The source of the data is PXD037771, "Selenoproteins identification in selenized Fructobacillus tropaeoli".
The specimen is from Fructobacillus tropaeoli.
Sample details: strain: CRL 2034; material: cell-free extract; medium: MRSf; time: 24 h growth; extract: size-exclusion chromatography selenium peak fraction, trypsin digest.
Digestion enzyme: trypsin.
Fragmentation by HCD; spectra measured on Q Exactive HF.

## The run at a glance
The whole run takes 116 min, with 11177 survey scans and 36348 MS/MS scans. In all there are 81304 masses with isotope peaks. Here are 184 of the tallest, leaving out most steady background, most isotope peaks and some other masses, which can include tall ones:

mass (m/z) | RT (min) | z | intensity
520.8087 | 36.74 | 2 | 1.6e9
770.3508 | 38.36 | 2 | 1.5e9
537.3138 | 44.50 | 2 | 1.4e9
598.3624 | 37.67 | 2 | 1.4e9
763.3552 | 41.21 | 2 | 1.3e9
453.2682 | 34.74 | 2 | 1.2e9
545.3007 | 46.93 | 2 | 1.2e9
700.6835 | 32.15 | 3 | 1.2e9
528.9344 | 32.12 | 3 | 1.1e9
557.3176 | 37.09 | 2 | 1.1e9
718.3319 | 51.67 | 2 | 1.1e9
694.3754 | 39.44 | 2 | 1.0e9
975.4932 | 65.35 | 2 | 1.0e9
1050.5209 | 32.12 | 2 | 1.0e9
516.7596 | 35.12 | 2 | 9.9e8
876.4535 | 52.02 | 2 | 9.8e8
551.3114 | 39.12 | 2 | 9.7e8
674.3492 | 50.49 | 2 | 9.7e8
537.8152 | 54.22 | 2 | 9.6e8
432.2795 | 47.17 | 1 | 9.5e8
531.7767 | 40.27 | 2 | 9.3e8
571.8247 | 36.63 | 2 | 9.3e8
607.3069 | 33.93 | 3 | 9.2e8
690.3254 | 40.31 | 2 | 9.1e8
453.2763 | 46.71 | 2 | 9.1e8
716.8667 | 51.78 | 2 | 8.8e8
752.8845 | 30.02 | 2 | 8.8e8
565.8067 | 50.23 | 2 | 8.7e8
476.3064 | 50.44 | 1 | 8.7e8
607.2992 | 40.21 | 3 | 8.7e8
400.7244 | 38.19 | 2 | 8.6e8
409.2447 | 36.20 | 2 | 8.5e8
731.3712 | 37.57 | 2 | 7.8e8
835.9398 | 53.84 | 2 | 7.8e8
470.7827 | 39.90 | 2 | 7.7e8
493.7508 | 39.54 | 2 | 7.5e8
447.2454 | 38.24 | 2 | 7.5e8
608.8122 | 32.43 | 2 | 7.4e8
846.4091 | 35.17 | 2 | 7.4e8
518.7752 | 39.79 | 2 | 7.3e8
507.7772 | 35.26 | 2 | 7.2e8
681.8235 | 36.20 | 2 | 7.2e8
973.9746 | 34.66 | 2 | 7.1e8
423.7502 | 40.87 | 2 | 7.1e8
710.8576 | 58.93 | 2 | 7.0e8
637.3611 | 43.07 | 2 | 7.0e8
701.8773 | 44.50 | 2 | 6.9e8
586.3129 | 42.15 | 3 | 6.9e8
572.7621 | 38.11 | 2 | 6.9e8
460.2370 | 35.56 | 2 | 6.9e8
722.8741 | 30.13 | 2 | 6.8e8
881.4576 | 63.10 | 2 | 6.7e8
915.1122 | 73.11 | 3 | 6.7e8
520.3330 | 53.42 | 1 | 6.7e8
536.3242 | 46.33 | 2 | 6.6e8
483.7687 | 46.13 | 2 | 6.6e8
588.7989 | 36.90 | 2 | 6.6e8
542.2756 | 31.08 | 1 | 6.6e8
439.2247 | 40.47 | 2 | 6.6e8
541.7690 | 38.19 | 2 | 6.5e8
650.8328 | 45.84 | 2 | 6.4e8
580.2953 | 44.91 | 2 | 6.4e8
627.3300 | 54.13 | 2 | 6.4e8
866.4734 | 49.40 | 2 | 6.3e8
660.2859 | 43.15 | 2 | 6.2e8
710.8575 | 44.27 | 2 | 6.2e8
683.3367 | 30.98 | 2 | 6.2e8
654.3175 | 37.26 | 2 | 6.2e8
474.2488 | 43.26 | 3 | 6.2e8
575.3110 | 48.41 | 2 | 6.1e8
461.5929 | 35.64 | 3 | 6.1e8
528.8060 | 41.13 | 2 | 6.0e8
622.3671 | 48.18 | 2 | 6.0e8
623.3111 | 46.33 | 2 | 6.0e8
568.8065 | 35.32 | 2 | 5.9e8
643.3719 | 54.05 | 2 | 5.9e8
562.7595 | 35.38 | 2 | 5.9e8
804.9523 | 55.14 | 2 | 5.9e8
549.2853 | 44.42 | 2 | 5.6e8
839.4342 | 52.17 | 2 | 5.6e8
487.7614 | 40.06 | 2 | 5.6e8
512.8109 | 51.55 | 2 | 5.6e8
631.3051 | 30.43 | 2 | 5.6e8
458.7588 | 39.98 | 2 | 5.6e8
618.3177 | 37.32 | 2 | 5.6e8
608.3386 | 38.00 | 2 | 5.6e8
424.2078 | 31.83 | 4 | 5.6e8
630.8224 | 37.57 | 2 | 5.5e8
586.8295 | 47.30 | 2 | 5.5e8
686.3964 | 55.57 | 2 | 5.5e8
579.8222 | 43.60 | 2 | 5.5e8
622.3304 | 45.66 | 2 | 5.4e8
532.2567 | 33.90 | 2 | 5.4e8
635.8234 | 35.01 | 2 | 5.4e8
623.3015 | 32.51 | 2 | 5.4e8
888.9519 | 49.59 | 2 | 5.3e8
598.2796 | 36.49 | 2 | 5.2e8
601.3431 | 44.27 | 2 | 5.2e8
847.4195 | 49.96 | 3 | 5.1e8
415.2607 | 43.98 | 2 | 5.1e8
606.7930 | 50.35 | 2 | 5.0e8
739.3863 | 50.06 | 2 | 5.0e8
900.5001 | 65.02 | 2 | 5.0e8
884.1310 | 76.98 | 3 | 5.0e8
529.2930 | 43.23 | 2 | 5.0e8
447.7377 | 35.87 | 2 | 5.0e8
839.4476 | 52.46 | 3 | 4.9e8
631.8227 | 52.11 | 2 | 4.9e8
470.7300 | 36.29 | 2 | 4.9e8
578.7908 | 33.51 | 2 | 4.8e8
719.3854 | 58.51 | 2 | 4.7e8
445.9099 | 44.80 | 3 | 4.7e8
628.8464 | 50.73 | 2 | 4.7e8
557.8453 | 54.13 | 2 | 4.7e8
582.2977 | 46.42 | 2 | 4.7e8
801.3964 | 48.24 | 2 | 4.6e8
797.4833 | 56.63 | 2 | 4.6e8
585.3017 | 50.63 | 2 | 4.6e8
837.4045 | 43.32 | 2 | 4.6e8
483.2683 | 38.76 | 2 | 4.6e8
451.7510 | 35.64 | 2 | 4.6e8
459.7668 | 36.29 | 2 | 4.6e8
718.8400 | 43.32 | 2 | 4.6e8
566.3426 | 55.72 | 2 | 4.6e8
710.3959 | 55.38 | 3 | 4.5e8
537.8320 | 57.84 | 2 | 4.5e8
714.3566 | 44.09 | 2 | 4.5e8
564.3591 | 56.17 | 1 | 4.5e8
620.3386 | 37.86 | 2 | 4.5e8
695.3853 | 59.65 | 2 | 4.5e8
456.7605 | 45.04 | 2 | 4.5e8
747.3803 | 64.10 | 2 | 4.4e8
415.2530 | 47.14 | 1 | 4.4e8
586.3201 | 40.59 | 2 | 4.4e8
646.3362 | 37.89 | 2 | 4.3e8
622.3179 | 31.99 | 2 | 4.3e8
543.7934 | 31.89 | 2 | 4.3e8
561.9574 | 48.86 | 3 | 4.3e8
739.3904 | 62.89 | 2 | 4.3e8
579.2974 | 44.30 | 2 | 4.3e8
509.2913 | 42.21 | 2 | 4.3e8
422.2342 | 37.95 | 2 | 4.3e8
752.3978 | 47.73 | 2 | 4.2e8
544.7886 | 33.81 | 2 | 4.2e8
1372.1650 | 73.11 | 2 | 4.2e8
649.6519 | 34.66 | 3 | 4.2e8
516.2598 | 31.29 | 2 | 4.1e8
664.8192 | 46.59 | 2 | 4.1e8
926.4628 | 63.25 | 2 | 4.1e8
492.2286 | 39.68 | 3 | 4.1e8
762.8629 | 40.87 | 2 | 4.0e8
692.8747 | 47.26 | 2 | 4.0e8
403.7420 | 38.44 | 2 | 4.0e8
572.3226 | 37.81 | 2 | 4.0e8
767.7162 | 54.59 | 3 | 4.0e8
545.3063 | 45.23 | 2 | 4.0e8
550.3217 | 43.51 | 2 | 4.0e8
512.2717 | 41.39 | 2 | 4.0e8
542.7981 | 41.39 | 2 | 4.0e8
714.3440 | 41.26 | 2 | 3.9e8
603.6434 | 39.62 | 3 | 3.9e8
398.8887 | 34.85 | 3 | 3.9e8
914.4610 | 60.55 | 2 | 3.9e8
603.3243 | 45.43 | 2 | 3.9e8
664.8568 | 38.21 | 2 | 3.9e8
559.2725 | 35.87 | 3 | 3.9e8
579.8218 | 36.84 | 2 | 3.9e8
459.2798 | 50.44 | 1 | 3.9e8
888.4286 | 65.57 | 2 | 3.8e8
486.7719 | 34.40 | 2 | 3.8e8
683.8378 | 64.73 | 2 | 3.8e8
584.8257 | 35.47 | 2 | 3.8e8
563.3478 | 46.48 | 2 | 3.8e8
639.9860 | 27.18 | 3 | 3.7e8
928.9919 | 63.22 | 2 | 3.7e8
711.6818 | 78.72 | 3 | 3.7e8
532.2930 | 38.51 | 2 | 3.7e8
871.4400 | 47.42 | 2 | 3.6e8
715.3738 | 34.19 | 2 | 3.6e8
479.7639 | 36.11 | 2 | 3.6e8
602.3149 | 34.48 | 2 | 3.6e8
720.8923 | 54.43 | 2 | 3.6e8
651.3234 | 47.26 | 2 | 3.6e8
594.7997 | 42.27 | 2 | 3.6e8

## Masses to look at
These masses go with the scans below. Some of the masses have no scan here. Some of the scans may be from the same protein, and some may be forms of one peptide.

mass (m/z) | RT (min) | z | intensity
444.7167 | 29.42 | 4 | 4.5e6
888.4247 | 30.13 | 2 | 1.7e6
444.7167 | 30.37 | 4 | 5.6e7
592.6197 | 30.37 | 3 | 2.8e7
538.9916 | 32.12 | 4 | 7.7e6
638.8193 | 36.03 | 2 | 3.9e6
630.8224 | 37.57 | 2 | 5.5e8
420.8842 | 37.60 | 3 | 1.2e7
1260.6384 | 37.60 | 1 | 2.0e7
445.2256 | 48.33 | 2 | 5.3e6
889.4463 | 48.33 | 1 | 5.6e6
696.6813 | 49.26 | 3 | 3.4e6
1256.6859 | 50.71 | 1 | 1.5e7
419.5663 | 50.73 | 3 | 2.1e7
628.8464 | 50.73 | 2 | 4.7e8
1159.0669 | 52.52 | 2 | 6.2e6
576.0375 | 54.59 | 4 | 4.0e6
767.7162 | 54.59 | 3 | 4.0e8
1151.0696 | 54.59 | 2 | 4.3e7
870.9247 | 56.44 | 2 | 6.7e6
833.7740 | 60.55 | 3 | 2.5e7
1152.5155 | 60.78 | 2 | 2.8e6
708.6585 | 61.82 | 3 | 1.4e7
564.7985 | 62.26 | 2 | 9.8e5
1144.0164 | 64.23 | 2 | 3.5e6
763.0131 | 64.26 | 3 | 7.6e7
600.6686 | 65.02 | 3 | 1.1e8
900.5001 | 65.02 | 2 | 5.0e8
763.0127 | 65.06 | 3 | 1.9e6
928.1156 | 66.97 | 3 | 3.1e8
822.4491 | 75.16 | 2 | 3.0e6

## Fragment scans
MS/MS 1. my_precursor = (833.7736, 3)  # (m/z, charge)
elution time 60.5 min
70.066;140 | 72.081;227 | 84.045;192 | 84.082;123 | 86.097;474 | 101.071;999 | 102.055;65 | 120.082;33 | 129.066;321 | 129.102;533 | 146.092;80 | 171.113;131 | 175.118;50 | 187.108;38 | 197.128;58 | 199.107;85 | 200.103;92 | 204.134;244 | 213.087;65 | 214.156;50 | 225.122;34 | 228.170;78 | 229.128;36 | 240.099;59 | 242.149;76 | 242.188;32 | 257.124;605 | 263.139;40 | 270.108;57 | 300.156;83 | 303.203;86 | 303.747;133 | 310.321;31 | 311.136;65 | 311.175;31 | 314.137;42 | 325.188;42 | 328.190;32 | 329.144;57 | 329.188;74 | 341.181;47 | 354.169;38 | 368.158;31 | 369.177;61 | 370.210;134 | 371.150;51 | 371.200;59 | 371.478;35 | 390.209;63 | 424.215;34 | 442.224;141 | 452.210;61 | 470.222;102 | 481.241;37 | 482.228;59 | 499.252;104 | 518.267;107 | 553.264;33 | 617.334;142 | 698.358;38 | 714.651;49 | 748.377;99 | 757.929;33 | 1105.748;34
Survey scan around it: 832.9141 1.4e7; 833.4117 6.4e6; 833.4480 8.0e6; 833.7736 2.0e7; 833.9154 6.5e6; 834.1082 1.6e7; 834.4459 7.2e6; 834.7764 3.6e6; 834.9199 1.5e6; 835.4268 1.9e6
Top hit: GAQLEQAIADLKDGQVLMVQNTR as its M+1 isotope (0.90)
From: Phosphoglycerate kinase (pgk, A0A3F3H4C0)
Assignments: 72.081 is Imm-V, 84.045 is Imm-E-H2O, 84.082 is Imm-K-NH3, 86.097 is Imm-L/I, 101.071 is a2, 102.055 is Imm-E, 129.066 is b2, 175.118 is y1, 200.103 is internal-AQ, 214.156 is internal-QL-CO, 229.128 is a3, 240.099 is b3-NH3, 242.149 is internal-QL, 242.188 is internal-LK, 257.124 is b3, 300.156 is internal-IAD, 311.136 is internal-EQA-H2O, 329.144 is internal-EQA, 370.210 is b4, 390.209 is y3, 481.241 is b5-H2O, 482.228 is b5-NH3, 499.252 is b5, 518.267 is y4, 617.334 is y5, 748.377 is y6

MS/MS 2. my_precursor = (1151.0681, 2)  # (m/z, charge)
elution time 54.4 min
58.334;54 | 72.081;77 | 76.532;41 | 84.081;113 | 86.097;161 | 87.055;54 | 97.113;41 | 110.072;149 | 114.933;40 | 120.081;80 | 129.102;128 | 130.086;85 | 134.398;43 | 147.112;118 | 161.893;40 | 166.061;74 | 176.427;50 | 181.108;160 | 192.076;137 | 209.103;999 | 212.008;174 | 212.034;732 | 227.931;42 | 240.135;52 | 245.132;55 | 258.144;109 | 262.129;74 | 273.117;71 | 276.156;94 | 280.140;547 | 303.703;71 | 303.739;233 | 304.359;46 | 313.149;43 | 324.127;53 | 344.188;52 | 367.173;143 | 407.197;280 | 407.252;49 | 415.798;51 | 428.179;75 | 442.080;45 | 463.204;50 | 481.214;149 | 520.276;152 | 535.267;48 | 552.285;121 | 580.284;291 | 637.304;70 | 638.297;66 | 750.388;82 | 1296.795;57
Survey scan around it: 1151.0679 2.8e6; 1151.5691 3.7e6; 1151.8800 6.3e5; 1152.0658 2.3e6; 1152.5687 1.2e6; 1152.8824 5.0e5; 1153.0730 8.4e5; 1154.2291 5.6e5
Top hit: AHASNVGIASNVDQAAAGFLMEK (0.99)
From: Phosphoglycerate kinase (pgk, A0A3F3H4C0)
Assignments: 72.081 is Imm-V, 84.081 is Imm-K-NH3, 86.097 is Imm-L/I, 87.055 is Imm-N, 110.072 is Imm-H, 120.081 is Imm-F, 129.102 is y1-H2O, 130.086 is y1-NH3, 147.112 is y1, 181.108 is a2, 209.103 is b2, 245.132 is internal-LM, 258.144 is y2-H2O, 262.129 is b3-H2O, 273.117 is internal-ASN, 276.156 is y2, 280.140 is b3, 367.173 is b4, 407.197 is y3, 463.204 is b5-H2O, 481.214 is b5, 520.276 is y4, 552.285 is b12-H2O++, 580.284 is b6, 637.304 is b7, 750.388 is b8

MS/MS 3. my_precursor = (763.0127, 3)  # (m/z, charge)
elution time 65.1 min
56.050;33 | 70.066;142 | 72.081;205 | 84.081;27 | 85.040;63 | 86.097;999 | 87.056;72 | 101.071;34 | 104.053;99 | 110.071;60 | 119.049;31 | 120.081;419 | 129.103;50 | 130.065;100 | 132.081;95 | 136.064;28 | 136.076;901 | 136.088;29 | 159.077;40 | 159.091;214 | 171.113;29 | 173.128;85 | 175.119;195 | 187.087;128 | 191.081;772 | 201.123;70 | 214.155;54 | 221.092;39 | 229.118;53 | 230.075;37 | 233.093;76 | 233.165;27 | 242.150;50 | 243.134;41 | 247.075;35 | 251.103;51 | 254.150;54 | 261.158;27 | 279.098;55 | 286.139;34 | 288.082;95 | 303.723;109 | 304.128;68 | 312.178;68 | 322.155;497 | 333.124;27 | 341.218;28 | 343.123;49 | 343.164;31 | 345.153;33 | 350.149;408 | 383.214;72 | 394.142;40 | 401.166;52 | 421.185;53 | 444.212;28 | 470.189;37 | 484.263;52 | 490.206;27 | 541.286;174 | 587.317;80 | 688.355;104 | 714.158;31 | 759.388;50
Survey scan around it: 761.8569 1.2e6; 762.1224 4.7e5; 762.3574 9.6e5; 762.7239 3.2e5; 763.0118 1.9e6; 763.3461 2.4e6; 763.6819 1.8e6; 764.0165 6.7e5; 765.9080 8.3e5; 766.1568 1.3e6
Top hit: YWASLGDDMFINDAFGTAHR (0.90)
From: Phosphoglycerate kinase (pgk, A0A3F3H4C0)
Assignments: 86.097 is Imm-L/I, 87.056 is Imm-N, 104.053 is Imm-M, 110.071 is Imm-H, 120.081 is Imm-F, 136.076 is Imm-Y, 159.077 is internal-AS, 159.091 is Imm-W, 171.113 is internal-LG, 173.128 is internal-SL-CO, 175.119 is y1, 201.123 is internal-SL, 230.075 is internal-ND, 233.165 is internal-FI-CO, 247.075 is internal-DM, 261.158 is internal-FI, 286.139 is internal-LGD, 288.082 is internal-GDD, 312.178 is y2, 322.155 is a2, 343.164 is internal-IND, 345.153 is internal-WAS, 350.149 is b2, 383.214 is y3, 394.142 is internal-DMF, 401.166 is internal-LGDD, 421.185 is b3, 484.263 is y4, 490.206 is b4-H2O, 541.286 is y5, 688.355 is y6, 759.388 is y7

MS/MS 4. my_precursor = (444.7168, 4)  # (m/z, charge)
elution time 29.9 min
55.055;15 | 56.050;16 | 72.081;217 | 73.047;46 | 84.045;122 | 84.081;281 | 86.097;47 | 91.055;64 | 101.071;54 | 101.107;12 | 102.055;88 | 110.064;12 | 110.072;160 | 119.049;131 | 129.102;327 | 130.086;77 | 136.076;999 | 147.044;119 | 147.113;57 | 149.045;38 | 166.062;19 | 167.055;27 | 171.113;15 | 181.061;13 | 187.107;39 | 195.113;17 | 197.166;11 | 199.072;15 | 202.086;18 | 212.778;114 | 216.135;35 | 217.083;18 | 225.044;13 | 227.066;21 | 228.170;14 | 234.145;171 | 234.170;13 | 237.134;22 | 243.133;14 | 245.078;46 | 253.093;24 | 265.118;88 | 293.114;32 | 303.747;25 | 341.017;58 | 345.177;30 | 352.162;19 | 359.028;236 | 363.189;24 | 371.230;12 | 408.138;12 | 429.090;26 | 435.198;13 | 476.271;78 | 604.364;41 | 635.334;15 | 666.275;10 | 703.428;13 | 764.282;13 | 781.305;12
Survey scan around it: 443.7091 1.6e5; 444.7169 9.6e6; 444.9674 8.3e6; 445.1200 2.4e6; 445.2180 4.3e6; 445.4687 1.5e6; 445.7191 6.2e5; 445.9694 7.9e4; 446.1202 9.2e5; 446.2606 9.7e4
Top hit: YEDVHDGEQVKLESK (0.99)
From: Phosphoglycerate kinase (pgk, A0A3F3H4C0)
Assignments: 72.081 is Imm-V, 84.045 is Imm-E-H2O, 84.081 is Imm-K-NH3, 86.097 is Imm-L/I, 101.071 is Imm-Q, 101.107 is Imm-K, 102.055 is Imm-E, 110.072 is Imm-H, 129.102 is y1-H2O, 130.086 is y1-NH3, 136.076 is Imm-Y, 147.113 is y1, 199.072 is internal-ES-H2O, 216.135 is y2-H2O, 217.083 is internal-ES, 227.066 is internal-ED-H2O, 228.170 is internal-VK, 234.145 is y2, 237.134 is internal-VH, 243.133 is internal-LE, 245.078 is internal-ED, 253.093 is internal-HD, 265.118 is a2, 293.114 is b2, 345.177 is y3-H2O, 352.162 is internal-DVH, 363.189 is y3, 371.230 is internal-KLE, 408.138 is b3, 476.271 is y4, 604.364 is y5, 635.334 is y11++, 703.428 is y6

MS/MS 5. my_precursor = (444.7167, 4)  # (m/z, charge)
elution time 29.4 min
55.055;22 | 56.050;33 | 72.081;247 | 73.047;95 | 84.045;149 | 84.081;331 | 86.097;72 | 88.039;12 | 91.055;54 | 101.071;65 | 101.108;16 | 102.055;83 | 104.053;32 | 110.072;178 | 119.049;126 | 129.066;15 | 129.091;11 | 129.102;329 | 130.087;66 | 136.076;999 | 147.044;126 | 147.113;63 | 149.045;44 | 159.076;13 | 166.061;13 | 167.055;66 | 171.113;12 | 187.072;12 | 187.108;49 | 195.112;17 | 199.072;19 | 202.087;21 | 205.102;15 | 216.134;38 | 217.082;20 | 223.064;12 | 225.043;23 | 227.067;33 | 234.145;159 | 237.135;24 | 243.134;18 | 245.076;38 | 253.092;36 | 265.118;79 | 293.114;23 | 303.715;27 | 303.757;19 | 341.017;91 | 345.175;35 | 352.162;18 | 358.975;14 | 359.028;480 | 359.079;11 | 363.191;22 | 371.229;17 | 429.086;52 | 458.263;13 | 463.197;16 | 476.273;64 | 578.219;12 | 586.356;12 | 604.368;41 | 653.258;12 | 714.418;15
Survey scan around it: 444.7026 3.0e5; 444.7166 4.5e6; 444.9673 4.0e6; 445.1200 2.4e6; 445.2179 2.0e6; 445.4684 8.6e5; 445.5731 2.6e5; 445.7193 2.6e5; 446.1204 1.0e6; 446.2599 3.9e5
The same precursor as scan 4 and at about the same time. Shared peaks include scan 4's b2, y1, y2, y3, y4 and y5.
Top hit: YEDVHDGEQVKLESK (0.90)
From: Phosphoglycerate kinase (pgk, A0A3F3H4C0)
Assignments: 72.081 is Imm-V, 84.045 is Imm-E-H2O, 84.081 is Imm-K-NH3, 86.097 is Imm-L/I, 88.039 is Imm-D, 101.071 is Imm-Q, 101.108 is Imm-K, 102.055 is Imm-E, 110.072 is Imm-H, 129.102 is y1-H2O, 130.087 is y1-NH3, 136.076 is Imm-Y, 147.113 is y1, 159.076 is internal-GE-CO, 187.072 is internal-GE, 199.072 is internal-ES-H2O, 216.134 is y2-H2O, 217.082 is internal-ES, 227.067 is internal-ED-H2O, 234.145 is y2, 237.135 is internal-VH, 243.134 is internal-LE, 245.076 is internal-ED, 253.092 is internal-HD, 265.118 is a2, 293.114 is b2, 345.175 is y3-H2O, 352.162 is internal-DVH, 363.191 is y3, 371.229 is internal-KLE, 458.263 is y4-H2O, 476.273 is y4, 586.356 is y5-H2O, 604.368 is y5

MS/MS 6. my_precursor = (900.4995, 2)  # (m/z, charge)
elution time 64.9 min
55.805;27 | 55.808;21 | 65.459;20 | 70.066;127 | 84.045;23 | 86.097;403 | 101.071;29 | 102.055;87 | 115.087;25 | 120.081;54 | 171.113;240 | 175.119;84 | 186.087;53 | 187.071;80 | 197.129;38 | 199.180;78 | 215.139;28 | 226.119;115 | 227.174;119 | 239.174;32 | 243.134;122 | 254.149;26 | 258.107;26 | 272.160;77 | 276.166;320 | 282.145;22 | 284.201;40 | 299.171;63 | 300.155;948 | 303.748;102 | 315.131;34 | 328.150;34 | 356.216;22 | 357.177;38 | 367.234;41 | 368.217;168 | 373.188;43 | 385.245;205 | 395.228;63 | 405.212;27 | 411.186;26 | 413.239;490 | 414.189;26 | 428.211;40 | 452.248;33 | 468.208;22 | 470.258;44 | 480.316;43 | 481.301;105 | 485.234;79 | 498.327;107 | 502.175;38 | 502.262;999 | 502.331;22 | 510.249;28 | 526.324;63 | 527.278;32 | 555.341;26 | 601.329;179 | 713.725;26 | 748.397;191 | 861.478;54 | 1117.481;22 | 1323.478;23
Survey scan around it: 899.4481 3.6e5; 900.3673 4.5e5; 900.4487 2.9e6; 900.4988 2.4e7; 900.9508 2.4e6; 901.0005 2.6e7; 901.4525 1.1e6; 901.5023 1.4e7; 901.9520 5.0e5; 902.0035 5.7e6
Top hit: LGELLGQEVIFVPETR (0.99)
From: Phosphoglycerate kinase (pgk, A0A3F3H4C0)
Assignments: 70.066 is Imm-P, 84.045 is Imm-E-H2O, 86.097 is Imm-L/I, 101.071 is Imm-Q, 102.055 is Imm-E, 120.081 is Imm-F, 171.113 is b2, 175.119 is y1, 186.087 is internal-GQ, 187.071 is internal-GE, 197.129 is internal-VP, 199.180 is internal-LL-CO, 215.139 is internal-EL-CO, 227.174 is internal-LL, 243.134 is internal-EL, 258.107 is internal-QE, 272.160 is a3, 276.166 is y2, 282.145 is b3-H2O, 299.171 is internal-LGQ, 300.155 is b3, 315.131 is internal-GQE, 328.150 is internal-PET, 356.216 is internal-ELL, 357.177 is internal-QEV, 385.245 is a4, 395.228 is b4-H2O, 405.212 is y3, 413.239 is b4, 428.211 is internal-LGQE, 470.258 is internal-QEVI, 485.234 is y4-NH3, 498.327 is a5, 502.262 is y4, 526.324 is b5, 601.329 is y5, 748.397 is y6, 861.478 is y7

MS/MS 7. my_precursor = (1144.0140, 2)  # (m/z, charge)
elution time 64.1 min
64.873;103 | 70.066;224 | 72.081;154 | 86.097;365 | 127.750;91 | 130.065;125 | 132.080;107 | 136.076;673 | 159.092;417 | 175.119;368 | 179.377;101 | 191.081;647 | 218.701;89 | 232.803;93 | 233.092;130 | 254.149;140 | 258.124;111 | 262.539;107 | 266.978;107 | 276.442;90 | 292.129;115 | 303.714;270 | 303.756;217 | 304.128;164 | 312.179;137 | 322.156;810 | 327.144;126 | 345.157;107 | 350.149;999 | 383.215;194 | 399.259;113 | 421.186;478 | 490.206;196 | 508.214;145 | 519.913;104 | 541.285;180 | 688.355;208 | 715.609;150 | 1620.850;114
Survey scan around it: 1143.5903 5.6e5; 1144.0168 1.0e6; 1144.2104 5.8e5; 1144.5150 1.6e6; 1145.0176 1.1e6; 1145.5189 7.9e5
Same neutral mass as scan 3, in a different charge state. Recurring here: that scan's b2, b3, y1, y2, y3, y5 and y6.
Top hit: YWASLGDDMFINDAFGTAHR (0.90)
From: Phosphoglycerate kinase (pgk, A0A3F3H4C0)
Assignments: 86.097 is Imm-L/I, 136.076 is Imm-Y, 159.092 is Imm-W, 175.119 is y1, 258.124 is internal-WA, 312.179 is y2, 322.156 is a2, 327.144 is internal-WAS-H2O, 345.157 is internal-WAS, 350.149 is b2, 383.215 is y3, 421.186 is b3, 490.206 is b4-H2O, 508.214 is b4, 541.285 is y5, 688.355 is y6

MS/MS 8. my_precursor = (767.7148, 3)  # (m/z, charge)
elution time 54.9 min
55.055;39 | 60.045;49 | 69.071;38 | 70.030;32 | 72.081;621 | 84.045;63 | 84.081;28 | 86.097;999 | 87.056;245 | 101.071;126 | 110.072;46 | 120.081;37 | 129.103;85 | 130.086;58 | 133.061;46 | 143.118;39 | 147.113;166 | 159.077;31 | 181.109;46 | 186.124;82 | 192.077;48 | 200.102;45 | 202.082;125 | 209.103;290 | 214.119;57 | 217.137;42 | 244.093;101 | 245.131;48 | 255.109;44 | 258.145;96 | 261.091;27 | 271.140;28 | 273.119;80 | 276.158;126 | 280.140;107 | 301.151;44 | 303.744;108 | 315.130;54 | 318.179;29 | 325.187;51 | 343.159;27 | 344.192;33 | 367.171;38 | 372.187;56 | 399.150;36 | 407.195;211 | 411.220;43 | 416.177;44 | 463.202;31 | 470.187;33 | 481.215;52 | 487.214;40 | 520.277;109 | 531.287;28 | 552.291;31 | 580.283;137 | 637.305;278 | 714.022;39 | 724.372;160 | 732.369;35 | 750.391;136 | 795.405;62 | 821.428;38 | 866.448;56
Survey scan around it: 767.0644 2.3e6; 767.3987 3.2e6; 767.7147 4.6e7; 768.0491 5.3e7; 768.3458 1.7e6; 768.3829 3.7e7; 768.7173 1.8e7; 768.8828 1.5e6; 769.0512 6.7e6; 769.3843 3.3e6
The same neutral mass as scan 2, in a different charge state and at about the same time. Shared peaks include that scan's b5, b6, b7, b8, y1, y2, y3 and y4.
Top hit: AHASNVGIASNVDQAAAGFLMEK (0.99)
From: Phosphoglycerate kinase (pgk, A0A3F3H4C0)
Assignments: 60.045 is Imm-S, 72.081 is Imm-V, 84.045 is Imm-E-H2O, 84.081 is Imm-K-NH3, 86.097 is Imm-L/I, 87.056 is Imm-N, 101.071 is Imm-Q, 110.072 is Imm-H, 120.081 is Imm-F, 129.103 is y1-H2O, 130.086 is y1-NH3, 147.113 is y1, 159.077 is internal-AS, 181.109 is a2, 186.124 is internal-NV-CO, 200.102 is internal-QA, 202.082 is internal-SN, 209.103 is b2, 214.119 is internal-NV, 217.137 is internal-LM-CO, 244.093 is internal-DQ, 245.131 is internal-LM, 255.109 is internal-ASN-H2O, 258.145 is y2-H2O, 261.091 is internal-ME, 271.140 is internal-NVG, 273.119 is internal-ASN, 276.158 is y2, 280.140 is b3, 301.151 is internal-SNV, 315.130 is internal-DQA, 318.179 is internal-GFL, 343.159 is internal-VDQ, 367.171 is b4, 372.187 is internal-ASNV, 407.195 is y3, 411.220 is b9++, 416.177 is internal-SNVD, 463.202 is b5-H2O, 481.215 is b5, 520.277 is y4, 552.291 is b12-H2O++, 580.283 is b6, 637.305 is b7, 724.372 is y6, 732.369 is b8-H2O, 750.391 is b8, 795.405 is y7, 821.428 is b9, 866.448 is y8

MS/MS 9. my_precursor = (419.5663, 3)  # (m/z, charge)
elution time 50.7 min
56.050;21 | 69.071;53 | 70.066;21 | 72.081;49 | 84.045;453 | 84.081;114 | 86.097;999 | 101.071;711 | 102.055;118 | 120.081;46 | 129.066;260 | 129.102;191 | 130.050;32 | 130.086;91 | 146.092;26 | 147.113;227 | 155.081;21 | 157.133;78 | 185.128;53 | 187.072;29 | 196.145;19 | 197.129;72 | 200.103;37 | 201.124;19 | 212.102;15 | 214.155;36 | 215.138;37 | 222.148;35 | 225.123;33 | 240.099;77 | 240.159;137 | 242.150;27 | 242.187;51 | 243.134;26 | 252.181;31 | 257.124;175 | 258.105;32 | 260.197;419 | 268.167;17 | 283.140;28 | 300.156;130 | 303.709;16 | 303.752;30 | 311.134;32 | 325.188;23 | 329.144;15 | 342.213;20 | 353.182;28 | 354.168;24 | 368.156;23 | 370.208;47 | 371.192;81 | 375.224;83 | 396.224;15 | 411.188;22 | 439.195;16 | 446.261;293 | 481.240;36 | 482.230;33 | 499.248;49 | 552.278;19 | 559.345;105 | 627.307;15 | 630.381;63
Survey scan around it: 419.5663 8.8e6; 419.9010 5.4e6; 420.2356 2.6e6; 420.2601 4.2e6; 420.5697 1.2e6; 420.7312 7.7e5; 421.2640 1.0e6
Top hit: GAQLEQAIADLK (0.99)
From: Phosphoglycerate kinase (pgk, A0A3F3H4C0)
Assignments: 84.045 is Imm-E-H2O, 84.081 is Imm-K-NH3, 86.097 is Imm-L/I, 101.071 is a2, 102.055 is Imm-E, 129.066 is b2, 129.102 is y1-H2O, 130.086 is y1-NH3, 147.113 is y1, 157.133 is internal-AI-CO, 185.128 is internal-AI, 187.072 is internal-AD, 200.103 is internal-AQ, 214.155 is internal-QL-CO, 215.138 is internal-LE-CO, 225.123 is internal-LE-H2O, 240.099 is b3-NH3, 242.150 is internal-QL, 242.187 is y2-H2O, 243.134 is internal-LE, 257.124 is b3, 260.197 is y2, 300.156 is internal-IAD, 311.134 is internal-EQA-H2O, 329.144 is internal-EQA, 342.213 is a4, 353.182 is b4-NH3, 370.208 is b4, 371.192 is internal-QLE, 375.224 is y3, 446.261 is y4, 481.240 is b5-H2O, 499.248 is b5, 559.345 is y5, 627.307 is b6, 630.381 is y6

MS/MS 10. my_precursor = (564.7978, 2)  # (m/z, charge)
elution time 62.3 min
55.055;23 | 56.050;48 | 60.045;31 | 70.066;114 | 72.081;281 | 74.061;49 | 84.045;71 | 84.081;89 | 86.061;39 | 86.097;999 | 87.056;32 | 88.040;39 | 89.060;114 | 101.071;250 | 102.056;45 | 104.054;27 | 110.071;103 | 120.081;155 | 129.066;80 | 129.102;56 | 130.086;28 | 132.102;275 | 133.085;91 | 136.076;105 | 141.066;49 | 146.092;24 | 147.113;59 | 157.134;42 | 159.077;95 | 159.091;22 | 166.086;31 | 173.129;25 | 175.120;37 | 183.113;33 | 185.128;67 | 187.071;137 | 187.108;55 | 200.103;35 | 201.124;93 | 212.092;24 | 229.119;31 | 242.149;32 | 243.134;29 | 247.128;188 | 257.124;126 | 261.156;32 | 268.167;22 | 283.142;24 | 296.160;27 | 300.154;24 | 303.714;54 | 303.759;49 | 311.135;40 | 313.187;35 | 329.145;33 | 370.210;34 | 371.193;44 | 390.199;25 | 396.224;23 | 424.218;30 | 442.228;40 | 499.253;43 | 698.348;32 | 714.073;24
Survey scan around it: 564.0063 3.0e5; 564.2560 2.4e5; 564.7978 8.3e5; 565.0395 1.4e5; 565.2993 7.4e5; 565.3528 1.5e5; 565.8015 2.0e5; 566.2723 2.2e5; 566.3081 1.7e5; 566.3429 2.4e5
Against scan 9, this peptide measures about 128.10 Da lighter. Shared peaks include scan 9's b2, b3, b4 and b5. Moved by the same mass: scan 9's y2 to 132.102 (y1 here), y3 to 247.128 (y2 here).
Top hit: GAQLEQAIADL (0.99)
From: Phosphoglycerate kinase (pgk, A0A3F3H4C0)
Assignments: 84.045 is Imm-E-H2O, 86.097 is Imm-L/I, 88.040 is Imm-D, 101.071 is a2, 102.056 is Imm-E, 129.066 is b2, 132.102 is y1, 157.134 is internal-AI-CO, 159.077 is internal-AD-CO, 185.128 is internal-AI, 187.071 is internal-AD, 200.103 is internal-AQ, 229.119 is y2-H2O, 242.149 is internal-QL, 243.134 is internal-LE, 247.128 is y2, 257.124 is b3, 300.154 is y3-H2O, 311.135 is internal-EQA-H2O, 313.187 is internal-AQL, 329.145 is internal-EQA, 370.210 is b4, 371.193 is internal-QLE, 442.228 is internal-AQLE, 499.253 is b5, 698.348 is b7

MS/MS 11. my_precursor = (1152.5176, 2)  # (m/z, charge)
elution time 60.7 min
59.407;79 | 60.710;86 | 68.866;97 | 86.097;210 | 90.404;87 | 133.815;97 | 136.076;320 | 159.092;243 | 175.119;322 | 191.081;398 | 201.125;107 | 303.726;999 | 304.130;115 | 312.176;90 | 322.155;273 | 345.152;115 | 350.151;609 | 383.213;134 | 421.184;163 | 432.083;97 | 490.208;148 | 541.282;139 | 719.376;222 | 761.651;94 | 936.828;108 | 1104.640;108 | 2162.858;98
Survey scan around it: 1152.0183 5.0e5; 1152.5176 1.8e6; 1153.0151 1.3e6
Top hit: YWASLGDDM[+15.9949]FINDAFGTAHR as its M+1 isotope (0.90)
From: Phosphoglycerate kinase (pgk, A0A3F3H4C0)
Assignments: 86.097 is Imm-L/I, 136.076 is Imm-Y, 159.092 is Imm-W, 175.119 is y1, 201.125 is internal-SL, 312.176 is y2, 322.155 is a2, 345.152 is internal-WAS, 350.151 is b2, 383.213 is y3, 421.184 is b3, 490.208 is b4-H2O, 541.282 is y5

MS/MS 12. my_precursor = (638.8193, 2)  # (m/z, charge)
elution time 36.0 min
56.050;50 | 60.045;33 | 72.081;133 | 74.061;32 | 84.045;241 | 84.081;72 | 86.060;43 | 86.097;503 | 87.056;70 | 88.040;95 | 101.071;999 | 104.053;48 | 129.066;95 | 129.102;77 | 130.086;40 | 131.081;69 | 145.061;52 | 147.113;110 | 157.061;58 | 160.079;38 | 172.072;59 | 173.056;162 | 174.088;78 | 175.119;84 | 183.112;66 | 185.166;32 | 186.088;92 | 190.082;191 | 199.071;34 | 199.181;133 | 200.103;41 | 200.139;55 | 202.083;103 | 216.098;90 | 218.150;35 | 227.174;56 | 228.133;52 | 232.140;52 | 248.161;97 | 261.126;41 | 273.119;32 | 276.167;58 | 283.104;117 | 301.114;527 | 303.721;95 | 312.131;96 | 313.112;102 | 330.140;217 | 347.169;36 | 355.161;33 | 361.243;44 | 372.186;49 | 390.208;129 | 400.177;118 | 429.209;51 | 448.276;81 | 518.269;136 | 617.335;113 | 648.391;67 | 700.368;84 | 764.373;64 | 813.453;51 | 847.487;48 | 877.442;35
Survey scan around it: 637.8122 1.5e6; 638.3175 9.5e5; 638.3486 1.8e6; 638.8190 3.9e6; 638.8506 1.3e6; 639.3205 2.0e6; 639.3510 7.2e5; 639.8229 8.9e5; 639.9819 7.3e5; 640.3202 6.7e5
Top hit: DGQVLM[+15.9949]VQNTR (0.99)
From: Phosphoglycerate kinase (pgk, A0A3F3H4C0)
Assignments: 72.081 is Imm-V, 74.061 is Imm-T, 84.045 is Imm-Q-NH3, 86.097 is Imm-L/I, 87.056 is Imm-N, 88.040 is a1, 101.071 is Imm-Q, 104.053 is Imm-M, 145.061 is a2, 173.056 is b2, 175.119 is y1, 273.119 is a3, 276.167 is y2, 283.104 is b3-H2O, 301.114 is b3, 372.186 is a4, 390.208 is y3, 400.177 is b4, 518.269 is y4, 617.335 is y5, 700.368 is y6-CH4SO, 764.373 is y6, 813.453 is y7-CH4SO

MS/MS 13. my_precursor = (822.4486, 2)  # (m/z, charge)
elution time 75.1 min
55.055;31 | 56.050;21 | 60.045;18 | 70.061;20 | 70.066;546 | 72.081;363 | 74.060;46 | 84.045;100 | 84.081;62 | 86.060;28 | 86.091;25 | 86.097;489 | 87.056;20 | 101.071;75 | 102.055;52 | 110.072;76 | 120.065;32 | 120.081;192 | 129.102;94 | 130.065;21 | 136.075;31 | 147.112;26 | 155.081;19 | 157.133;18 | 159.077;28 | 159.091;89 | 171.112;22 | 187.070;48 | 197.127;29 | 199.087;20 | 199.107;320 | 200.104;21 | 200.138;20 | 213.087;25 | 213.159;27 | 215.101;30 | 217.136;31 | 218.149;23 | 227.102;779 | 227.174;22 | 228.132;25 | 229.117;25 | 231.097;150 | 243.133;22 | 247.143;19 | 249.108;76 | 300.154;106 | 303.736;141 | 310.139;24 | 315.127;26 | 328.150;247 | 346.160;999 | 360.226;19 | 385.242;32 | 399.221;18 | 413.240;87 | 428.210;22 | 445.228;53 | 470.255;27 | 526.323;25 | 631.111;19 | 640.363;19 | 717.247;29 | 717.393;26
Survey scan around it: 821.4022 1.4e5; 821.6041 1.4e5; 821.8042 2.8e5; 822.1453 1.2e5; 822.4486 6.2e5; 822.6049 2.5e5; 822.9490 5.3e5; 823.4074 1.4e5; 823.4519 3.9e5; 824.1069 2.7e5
Relative to scan 6, this peptide measures about 156.10 Da lighter. Shared peaks include scan 6's b2, b3, b4 and b5. Moved by the same mass: that scan's y2 to 120.065 (y1 here), y3 to 249.108 (y2 here), y4 to 346.160 (y3 here), y5 to 445.228 (y4 here).
Top hit: LGELLGQEVIFVPET (0.99)
From: Phosphoglycerate kinase (pgk, A0A3F3H4C0)
Assignments: 70.066 is Imm-P, 72.081 is Imm-V, 74.060 is Imm-T, 84.045 is Imm-E-H2O, 86.097 is Imm-L/I, 101.071 is Imm-Q, 102.055 is y1-H2O, 120.065 is y1, 120.081 is Imm-F, 159.077 is internal-GE-CO, 171.112 is b2, 187.070 is internal-GE, 197.127 is internal-VP, 199.107 is internal-PE-CO, 213.159 is internal-VI, 227.102 is internal-PE, 227.174 is internal-LL, 229.117 is internal-EV, 231.097 is y2-H2O, 243.133 is internal-EL, 247.143 is internal-FV, 249.108 is y2, 300.154 is b3, 315.127 is internal-GQE, 328.150 is y3-H2O, 346.160 is y3, 360.226 is internal-VIF, 385.242 is a4, 413.240 is b4, 428.210 is internal-LGQE, 445.228 is y4, 526.323 is b5

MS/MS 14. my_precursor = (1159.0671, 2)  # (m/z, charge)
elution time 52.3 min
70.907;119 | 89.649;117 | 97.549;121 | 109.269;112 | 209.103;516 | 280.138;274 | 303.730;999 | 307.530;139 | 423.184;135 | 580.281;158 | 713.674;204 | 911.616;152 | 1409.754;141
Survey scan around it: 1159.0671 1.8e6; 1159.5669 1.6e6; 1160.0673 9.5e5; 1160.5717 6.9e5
Relative to scan 8, the neutral mass is about 16.00 Da heavier. Recurring here: scan 8's b2, b3 and b6. Shifted by that mass: that scan's y3 to 423.184.
Top hit: AHASNVGIASNVDQAAAGFLM[+15.9949]EK (0.60); something else (0.40)
From: Phosphoglycerate kinase (pgk, A0A3F3H4C0), if the peptide is right
Assignments: 209.103 is b2, 280.138 is b3, 423.184 is y3, 580.281 is b6

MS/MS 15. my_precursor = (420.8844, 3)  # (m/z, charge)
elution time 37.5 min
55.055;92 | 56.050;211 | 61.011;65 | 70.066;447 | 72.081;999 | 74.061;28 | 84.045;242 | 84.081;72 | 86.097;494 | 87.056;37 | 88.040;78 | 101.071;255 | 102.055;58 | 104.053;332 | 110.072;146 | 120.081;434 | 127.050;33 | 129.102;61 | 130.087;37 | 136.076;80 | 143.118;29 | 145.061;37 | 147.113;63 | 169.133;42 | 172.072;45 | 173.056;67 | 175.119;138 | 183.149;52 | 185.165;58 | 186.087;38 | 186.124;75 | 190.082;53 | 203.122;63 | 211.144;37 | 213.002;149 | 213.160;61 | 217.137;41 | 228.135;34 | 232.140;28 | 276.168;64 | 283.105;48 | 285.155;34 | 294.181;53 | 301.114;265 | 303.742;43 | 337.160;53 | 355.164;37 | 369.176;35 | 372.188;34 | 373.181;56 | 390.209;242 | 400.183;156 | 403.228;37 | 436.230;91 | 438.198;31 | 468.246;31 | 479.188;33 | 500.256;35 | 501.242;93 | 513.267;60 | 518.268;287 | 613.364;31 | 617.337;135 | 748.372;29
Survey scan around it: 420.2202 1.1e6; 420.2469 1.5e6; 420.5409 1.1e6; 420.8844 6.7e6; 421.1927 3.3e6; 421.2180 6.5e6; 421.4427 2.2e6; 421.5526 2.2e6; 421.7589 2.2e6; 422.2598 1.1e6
Against scan 12, this peptide measures about 15.99 Da lighter. Recurring here: that scan's b2, b3, b4, y1, y2, y3, y4 and y5. Moved by the same mass: scan 12's y6 to 748.372.
Top hit: DGQVLMVQNTR (0.99)
From: Phosphoglycerate kinase (pgk, A0A3F3H4C0)
Assignments: 72.081 is Imm-V, 74.061 is Imm-T, 84.045 is Imm-Q-NH3, 86.097 is Imm-L/I, 87.056 is Imm-N, 88.040 is a1, 101.071 is Imm-Q, 104.053 is Imm-M, 145.061 is a2, 173.056 is b2, 175.119 is y1, 185.165 is internal-VL-CO, 186.087 is internal-GQ, 213.160 is internal-VL, 228.135 is internal-QV, 276.168 is y2, 283.105 is b3-H2O, 285.155 is internal-GQV, 301.114 is b3, 372.188 is a4, 373.181 is y3-NH3, 390.209 is y3, 400.183 is b4, 500.256 is y4-H2O, 501.242 is y4-NH3, 513.267 is b5, 518.268 is y4, 617.337 is y5, 748.372 is y6
Probable co-eluting peptide: AHQVPLPLAQGK (3+, m/z 420.25): 147.113 is y1, 337.160 is b3, 403.228 is y4, 436.230 is b4, 613.364 is y6

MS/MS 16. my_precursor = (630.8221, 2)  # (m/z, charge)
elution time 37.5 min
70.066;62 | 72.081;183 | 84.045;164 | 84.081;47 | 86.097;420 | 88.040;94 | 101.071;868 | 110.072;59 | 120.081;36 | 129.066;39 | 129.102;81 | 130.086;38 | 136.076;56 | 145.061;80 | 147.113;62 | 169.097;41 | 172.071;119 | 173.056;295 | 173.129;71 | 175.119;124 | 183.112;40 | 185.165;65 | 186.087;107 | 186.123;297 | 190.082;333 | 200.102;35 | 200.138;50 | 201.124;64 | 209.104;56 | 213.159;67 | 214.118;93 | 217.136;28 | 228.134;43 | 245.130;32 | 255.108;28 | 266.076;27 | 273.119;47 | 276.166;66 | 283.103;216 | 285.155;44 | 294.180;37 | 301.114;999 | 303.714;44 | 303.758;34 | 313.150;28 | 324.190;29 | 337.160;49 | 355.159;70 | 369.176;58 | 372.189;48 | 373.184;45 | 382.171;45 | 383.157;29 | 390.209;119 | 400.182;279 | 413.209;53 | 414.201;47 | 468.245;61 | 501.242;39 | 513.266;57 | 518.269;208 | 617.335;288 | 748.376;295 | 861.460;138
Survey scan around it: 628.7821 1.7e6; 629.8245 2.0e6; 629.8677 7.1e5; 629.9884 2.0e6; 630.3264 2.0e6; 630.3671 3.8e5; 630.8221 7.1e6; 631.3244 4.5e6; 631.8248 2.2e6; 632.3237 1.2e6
The same neutral mass as scan 15, at another charge and at about the same time. Recurring here: that scan's b4, b5, y1, y2, y3, y4, y5 and y6.
Top hit: DGQVLMVQNTR (0.99)
From: Phosphoglycerate kinase (pgk, A0A3F3H4C0)
Assignments: 72.081 is Imm-V, 84.045 is Imm-Q-NH3, 86.097 is Imm-L/I, 88.040 is a1, 101.071 is Imm-Q, 145.061 is a2, 173.056 is b2, 175.119 is y1, 185.165 is internal-VL-CO, 186.087 is internal-GQ, 200.138 is internal-QV-CO, 213.159 is internal-VL, 217.136 is internal-LM-CO, 228.134 is internal-QV, 245.130 is internal-LM, 273.119 is a3, 276.166 is y2, 283.103 is b3-H2O, 285.155 is internal-GQV, 301.114 is b3, 372.189 is a4, 373.184 is y3-NH3, 382.171 is b4-H2O, 383.157 is b4-NH3, 390.209 is y3, 400.182 is b4, 501.242 is y4-NH3, 513.266 is b5, 518.269 is y4, 617.335 is y5, 748.376 is y6, 861.460 is y7

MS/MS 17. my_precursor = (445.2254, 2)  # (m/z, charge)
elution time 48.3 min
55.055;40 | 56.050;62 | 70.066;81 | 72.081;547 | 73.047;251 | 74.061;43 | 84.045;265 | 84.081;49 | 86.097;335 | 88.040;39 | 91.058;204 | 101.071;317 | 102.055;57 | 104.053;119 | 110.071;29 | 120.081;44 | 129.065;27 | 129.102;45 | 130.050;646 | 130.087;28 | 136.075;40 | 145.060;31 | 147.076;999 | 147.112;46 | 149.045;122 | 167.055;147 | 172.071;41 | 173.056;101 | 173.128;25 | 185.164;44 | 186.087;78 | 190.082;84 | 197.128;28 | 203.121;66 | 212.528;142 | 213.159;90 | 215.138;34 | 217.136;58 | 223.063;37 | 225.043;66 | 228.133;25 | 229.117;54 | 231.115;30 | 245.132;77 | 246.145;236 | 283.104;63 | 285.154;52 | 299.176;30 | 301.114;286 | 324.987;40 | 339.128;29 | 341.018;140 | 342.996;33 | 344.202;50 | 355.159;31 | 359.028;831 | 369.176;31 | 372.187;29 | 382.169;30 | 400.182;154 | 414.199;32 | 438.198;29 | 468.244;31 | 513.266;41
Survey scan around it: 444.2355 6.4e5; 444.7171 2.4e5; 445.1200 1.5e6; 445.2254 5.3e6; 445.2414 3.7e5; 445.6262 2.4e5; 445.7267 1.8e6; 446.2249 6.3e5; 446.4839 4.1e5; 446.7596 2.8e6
Relative to scan 16, this peptide measures about 371.19 Da lighter. The peaks in common include scan 16's b2, b3, b4 and b5. Moved by the same mass: that scan's y4 to 147.076 (y1 here), y5 to 246.145 (y2 here).
Top hit: DGQVLMVQ (0.99)
From: Phosphoglycerate kinase (pgk, A0A3F3H4C0)
Assignments: 72.081 is Imm-V, 84.045 is Imm-Q-NH3, 86.097 is Imm-L/I, 88.040 is a1, 101.071 is Imm-Q, 104.053 is Imm-M, 129.065 is y1-H2O, 130.050 is y1-NH3, 145.060 is a2, 147.076 is y1, 173.056 is b2, 185.164 is internal-VL-CO, 186.087 is internal-GQ, 203.121 is internal-MV-CO, 213.159 is internal-VL, 217.136 is internal-LM-CO, 228.133 is y2-H2O, 229.117 is y2-NH3, 231.115 is internal-MV, 245.132 is internal-LM, 246.145 is y2, 283.104 is b3-H2O, 285.154 is internal-GQV, 301.114 is b3, 344.202 is internal-VLM, 372.187 is a4, 382.169 is b4-H2O, 400.182 is b4, 513.266 is b5

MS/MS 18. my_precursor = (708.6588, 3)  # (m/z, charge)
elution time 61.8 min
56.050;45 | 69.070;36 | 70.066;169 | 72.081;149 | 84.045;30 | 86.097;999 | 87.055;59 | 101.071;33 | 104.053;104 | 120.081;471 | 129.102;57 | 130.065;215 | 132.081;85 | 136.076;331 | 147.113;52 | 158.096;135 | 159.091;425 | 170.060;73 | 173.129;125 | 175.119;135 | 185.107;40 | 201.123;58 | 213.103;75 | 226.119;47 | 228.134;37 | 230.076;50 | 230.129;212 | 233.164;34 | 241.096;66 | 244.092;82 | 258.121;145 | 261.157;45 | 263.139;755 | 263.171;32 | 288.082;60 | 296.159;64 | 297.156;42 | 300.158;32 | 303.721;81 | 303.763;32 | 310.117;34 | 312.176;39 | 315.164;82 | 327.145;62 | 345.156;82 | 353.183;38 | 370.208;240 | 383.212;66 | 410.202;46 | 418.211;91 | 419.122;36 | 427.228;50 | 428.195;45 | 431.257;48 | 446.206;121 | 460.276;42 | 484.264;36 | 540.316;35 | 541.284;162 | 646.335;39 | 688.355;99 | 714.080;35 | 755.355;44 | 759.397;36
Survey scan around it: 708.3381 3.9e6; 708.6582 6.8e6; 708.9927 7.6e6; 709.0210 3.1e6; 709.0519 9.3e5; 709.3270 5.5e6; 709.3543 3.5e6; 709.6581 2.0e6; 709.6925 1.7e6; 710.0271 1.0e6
Compared with scan 7, the neutral mass is about 163.06 Da lighter. Shared peaks include that scan's y1, y2, y3, y5 and y6. Shifted by that mass: that scan's b3 to 258.121 (b2 here), b4 to 345.156 (b3 here).
Top hit: WASLGDDMFINDAFGTAHR (0.98)
From: Phosphoglycerate kinase (pgk, A0A3F3H4C0)
Assignments: 86.097 is Imm-L/I, 87.055 is Imm-N, 104.053 is Imm-M, 120.081 is Imm-F, 159.091 is Imm-W, 173.129 is internal-SL-CO, 175.119 is y1, 201.123 is internal-SL, 228.134 is internal-IN, 230.076 is internal-ND, 230.129 is a2, 258.121 is b2, 288.082 is internal-GDD, 312.176 is y2, 327.145 is b3-H2O, 345.156 is b3, 383.212 is y3, 419.122 is internal-GDDM, 484.264 is y4, 541.284 is y5, 688.355 is y6, 759.397 is y7

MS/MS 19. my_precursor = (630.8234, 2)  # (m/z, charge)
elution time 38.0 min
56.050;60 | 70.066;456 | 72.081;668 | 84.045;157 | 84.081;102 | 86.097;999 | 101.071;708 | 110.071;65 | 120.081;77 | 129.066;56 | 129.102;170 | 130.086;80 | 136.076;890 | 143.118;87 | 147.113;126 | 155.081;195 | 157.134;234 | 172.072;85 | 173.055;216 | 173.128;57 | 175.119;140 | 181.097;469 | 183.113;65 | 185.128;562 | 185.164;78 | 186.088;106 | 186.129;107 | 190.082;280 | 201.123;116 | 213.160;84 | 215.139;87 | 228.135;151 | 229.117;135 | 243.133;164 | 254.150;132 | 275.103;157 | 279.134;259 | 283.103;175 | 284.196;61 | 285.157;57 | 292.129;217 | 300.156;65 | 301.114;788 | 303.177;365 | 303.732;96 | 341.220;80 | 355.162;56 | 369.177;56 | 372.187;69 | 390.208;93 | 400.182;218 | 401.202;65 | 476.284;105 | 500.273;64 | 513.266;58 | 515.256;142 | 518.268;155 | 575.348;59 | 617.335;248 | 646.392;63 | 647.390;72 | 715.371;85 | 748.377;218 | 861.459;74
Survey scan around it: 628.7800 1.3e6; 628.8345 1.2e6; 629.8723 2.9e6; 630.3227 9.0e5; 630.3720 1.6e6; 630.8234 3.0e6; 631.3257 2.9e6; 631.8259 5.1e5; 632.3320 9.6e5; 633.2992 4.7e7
Same neutral mass as scan 15, at another charge and at about the same time. Shared peaks include scan 15's b3, b4, b5, y1, y3, y4, y5 and y6.
Top hit: DGQVLMVQNTR (0.99)
From: Phosphoglycerate kinase (pgk, A0A3F3H4C0)
Assignments: 72.081 is Imm-V, 84.045 is Imm-Q-NH3, 86.097 is Imm-L/I, 101.071 is Imm-Q, 173.055 is b2, 175.119 is y1, 283.103 is b3-H2O, 285.157 is internal-GQV, 301.114 is b3, 341.220 is internal-QVL, 372.187 is a4, 390.208 is y3, 400.182 is b4, 513.266 is b5, 518.268 is y4, 617.335 is y5, 748.377 is y6, 861.459 is y7

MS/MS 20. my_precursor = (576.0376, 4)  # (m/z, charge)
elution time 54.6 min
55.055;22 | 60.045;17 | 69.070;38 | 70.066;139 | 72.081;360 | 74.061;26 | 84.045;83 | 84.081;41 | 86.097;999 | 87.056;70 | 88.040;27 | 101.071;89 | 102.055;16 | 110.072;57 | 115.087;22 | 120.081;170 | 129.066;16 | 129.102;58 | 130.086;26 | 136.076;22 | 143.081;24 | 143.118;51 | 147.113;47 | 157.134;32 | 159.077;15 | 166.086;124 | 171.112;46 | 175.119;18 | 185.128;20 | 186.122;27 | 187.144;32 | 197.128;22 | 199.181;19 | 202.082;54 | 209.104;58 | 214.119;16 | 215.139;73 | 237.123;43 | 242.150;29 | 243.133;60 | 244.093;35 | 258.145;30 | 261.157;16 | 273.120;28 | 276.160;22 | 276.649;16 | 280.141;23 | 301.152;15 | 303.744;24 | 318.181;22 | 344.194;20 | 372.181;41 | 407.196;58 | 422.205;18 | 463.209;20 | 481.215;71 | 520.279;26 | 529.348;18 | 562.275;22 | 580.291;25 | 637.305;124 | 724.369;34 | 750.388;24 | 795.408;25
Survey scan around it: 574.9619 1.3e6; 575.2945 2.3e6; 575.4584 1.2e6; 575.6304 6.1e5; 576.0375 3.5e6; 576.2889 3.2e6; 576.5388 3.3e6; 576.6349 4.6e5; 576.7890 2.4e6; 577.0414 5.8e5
The same neutral mass as scan 2, at another charge and at about the same time. The peaks in common include scan 2's b5, b6, b7, b8, y1, y2, y3 and y4.
Top hit: AHASNVGIASNVDQAAAGFLMEK (0.99)
From: Phosphoglycerate kinase (pgk, A0A3F3H4C0)
Assignments: 60.045 is Imm-S, 72.081 is Imm-V, 74.061 is y1++, 84.045 is Imm-E-H2O, 84.081 is Imm-K-NH3, 86.097 is Imm-L/I, 87.056 is Imm-N, 88.040 is Imm-D, 101.071 is Imm-Q, 102.055 is Imm-E, 110.072 is Imm-H, 115.087 is internal-AA-CO, 120.081 is Imm-F, 129.066 is internal-AG, 129.102 is y1-H2O, 130.086 is y1-NH3, 143.081 is internal-AA, 143.118 is internal-GI-CO, 147.113 is y1, 157.134 is internal-IA-CO, 159.077 is internal-AS, 171.112 is internal-GI, 185.128 is internal-IA, 186.122 is internal-NV-CO, 202.082 is internal-SN, 209.104 is b2, 214.119 is internal-NV, 242.150 is internal-GIA, 244.093 is internal-DQ, 258.145 is y2-H2O, 273.120 is internal-ASN, 276.160 is y2, 280.141 is b3, 301.152 is internal-SNV, 318.181 is internal-GFL, 407.196 is y3, 463.209 is b5-H2O, 481.215 is b5, 520.279 is y4, 562.275 is b6-H2O, 580.291 is b6, 637.305 is b7, 724.369 is y6, 750.388 is b8, 795.408 is y7

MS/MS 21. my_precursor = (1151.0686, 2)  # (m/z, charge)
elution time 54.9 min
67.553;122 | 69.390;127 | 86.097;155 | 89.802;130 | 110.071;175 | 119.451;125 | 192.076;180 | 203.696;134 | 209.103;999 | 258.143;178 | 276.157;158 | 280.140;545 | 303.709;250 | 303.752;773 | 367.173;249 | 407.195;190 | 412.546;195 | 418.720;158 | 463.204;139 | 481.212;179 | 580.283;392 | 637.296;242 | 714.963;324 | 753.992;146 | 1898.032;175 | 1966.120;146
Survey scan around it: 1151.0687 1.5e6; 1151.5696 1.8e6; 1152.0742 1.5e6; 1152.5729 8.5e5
The same neutral mass as scan 8, at another charge and at about the same time. Recurring here: that scan's b2, b3, b4, b5, b6, b7, y2 and y3.
Top hit: AHASNVGIASNVDQAAAGFLMEK (0.90)
From: Phosphoglycerate kinase (pgk, A0A3F3H4C0)
Assignments: 86.097 is Imm-L/I, 110.071 is Imm-H, 209.103 is b2, 258.143 is y2-H2O, 276.157 is y2, 280.140 is b3, 367.173 is b4, 407.195 is y3, 463.204 is b5-H2O, 481.212 is b5, 580.283 is b6, 637.296 is b7

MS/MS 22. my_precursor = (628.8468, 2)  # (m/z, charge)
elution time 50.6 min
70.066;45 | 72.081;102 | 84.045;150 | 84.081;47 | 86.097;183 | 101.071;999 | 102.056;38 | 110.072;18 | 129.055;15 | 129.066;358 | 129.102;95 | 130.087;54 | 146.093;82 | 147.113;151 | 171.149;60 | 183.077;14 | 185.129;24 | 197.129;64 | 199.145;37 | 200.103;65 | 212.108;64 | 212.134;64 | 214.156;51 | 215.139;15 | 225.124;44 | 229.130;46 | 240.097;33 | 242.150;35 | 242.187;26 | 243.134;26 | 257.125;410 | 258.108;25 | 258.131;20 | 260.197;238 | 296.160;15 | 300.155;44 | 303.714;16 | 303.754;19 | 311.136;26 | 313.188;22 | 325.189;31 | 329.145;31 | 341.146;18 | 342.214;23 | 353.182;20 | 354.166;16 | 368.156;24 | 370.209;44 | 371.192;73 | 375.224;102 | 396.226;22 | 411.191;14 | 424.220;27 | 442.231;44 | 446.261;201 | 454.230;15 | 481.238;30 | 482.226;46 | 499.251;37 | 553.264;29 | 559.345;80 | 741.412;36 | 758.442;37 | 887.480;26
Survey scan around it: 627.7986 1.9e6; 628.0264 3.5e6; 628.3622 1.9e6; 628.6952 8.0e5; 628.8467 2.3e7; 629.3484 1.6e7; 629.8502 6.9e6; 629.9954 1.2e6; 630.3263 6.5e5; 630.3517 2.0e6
The same neutral mass as scan 9, at another charge and at about the same time. The peaks in common include that scan's b3, b4, b5, y1, y2, y3, y4 and y5.
Top hit: GAQLEQAIADLK (0.99)
From: Phosphoglycerate kinase (pgk, A0A3F3H4C0)
Assignments: 84.045 is Imm-E-H2O, 84.081 is Imm-K-NH3, 86.097 is Imm-L/I, 101.071 is a2, 102.056 is Imm-E, 129.066 is b2, 129.102 is y1-H2O, 130.087 is y1-NH3, 147.113 is y1, 185.129 is internal-AI, 200.103 is internal-AQ, 214.156 is internal-QL-CO, 215.139 is internal-LE-CO, 225.124 is internal-LE-H2O, 229.130 is a3, 240.097 is b3-NH3, 242.150 is internal-QL, 242.187 is y2-H2O, 243.134 is internal-LE, 257.125 is b3, 258.108 is internal-EQ, 260.197 is y2, 300.155 is internal-IAD, 311.136 is internal-EQA-H2O, 313.188 is internal-AQL, 329.145 is internal-EQA, 342.214 is a4, 353.182 is b4-NH3, 370.209 is b4, 371.192 is internal-QLE, 375.224 is y3, 442.231 is internal-AQLE, 446.261 is y4, 481.238 is b5-H2O, 482.226 is b5-NH3, 499.251 is b5, 559.345 is y5, 741.412 is y7-NH3, 758.442 is y7, 887.480 is y8

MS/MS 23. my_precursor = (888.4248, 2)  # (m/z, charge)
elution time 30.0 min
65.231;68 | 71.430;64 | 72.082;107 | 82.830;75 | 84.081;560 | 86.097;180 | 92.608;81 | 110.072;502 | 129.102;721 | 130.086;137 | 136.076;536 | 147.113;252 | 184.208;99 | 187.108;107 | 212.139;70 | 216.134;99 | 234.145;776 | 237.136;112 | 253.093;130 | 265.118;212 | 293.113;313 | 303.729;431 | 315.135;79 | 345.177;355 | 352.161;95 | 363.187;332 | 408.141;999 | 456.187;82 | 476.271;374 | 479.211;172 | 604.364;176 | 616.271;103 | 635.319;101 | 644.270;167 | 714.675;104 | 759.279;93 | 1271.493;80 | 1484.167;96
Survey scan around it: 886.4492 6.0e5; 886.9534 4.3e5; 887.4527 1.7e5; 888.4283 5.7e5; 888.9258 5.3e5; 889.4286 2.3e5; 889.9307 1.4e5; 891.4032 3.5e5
The same neutral mass as scan 5, in a different charge state. The peaks in common include that scan's b2, y1, y2, y3, y4 and y5.
Top hit: YEDVHDGEQVKLESK (0.99)
From: Phosphoglycerate kinase (pgk, A0A3F3H4C0)
Assignments: 72.082 is Imm-V, 84.081 is Imm-K-NH3, 86.097 is Imm-L/I, 110.072 is Imm-H, 129.102 is y1-H2O, 130.086 is y1-NH3, 136.076 is Imm-Y, 147.113 is y1, 216.134 is y2-H2O, 234.145 is y2, 237.136 is internal-VH, 253.093 is internal-HD, 265.118 is a2, 293.113 is b2, 345.177 is y3-H2O, 352.161 is internal-DVH, 363.187 is y3, 408.141 is b3, 476.271 is y4, 604.364 is y5, 616.271 is a5, 635.319 is y11++, 644.270 is b5

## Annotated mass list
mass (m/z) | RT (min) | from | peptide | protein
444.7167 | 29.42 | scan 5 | YEDVHDGEQVKLESK | pgk
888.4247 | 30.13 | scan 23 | YEDVHDGEQVKLESK | pgk
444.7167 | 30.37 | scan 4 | YEDVHDGEQVKLESK | pgk
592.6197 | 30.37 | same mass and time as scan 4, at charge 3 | YEDVHDGEQVKLESK | pgk
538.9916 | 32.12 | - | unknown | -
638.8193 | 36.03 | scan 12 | DGQVLM[+15.9949]VQNTR | pgk
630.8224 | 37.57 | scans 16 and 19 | DGQVLMVQNTR | pgk
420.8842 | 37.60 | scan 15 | DGQVLMVQNTR | pgk
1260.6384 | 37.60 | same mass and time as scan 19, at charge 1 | DGQVLMVQNTR | pgk
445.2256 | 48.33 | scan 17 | DGQVLMVQ | pgk
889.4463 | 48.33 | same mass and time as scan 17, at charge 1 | DGQVLMVQ | pgk
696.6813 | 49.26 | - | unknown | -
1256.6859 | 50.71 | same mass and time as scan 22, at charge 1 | GAQLEQAIADLK | pgk
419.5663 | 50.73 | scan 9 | GAQLEQAIADLK | pgk
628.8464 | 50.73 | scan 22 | GAQLEQAIADLK | pgk
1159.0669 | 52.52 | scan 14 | AHASNVGIASNVDQAAAGFLM[+15.9949]EK (uncertain) | pgk, if the peptide is right
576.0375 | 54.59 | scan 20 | AHASNVGIASNVDQAAAGFLMEK | pgk
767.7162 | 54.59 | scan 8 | AHASNVGIASNVDQAAAGFLMEK | pgk
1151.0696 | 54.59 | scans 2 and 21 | AHASNVGIASNVDQAAAGFLMEK | pgk
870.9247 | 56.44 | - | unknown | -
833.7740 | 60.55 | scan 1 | GAQLEQAIADLKDGQVLMVQNTR as its M+1 isotope | pgk
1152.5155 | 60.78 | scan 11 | YWASLGDDM[+15.9949]FINDAFGTAHR as its M+1 isotope | pgk
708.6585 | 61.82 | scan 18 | WASLGDDMFINDAFGTAHR | pgk
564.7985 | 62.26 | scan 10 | GAQLEQAIADL | pgk
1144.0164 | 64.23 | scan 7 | YWASLGDDMFINDAFGTAHR | pgk
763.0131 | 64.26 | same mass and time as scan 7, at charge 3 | YWASLGDDMFINDAFGTAHR | pgk
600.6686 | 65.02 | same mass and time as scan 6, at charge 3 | LGELLGQEVIFVPETR | pgk
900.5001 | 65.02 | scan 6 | LGELLGQEVIFVPETR | pgk
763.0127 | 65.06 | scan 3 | YWASLGDDMFINDAFGTAHR | pgk
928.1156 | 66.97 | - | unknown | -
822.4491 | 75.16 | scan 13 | LGELLGQEVIFVPET | pgk

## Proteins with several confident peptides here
- Scans 1, 2, 3, 4, 5, 6, 7, 8, 9, 10, 11, 12, 13, 15, 16, 17, 18, 19, 20, 21, 22 and 23: 11 peptides of Phosphoglycerate kinase (pgk, A0A3F3H4C0). These scans cover residues 81-134 and 142-184 of its 405 residues. Scan 14 may belong here too.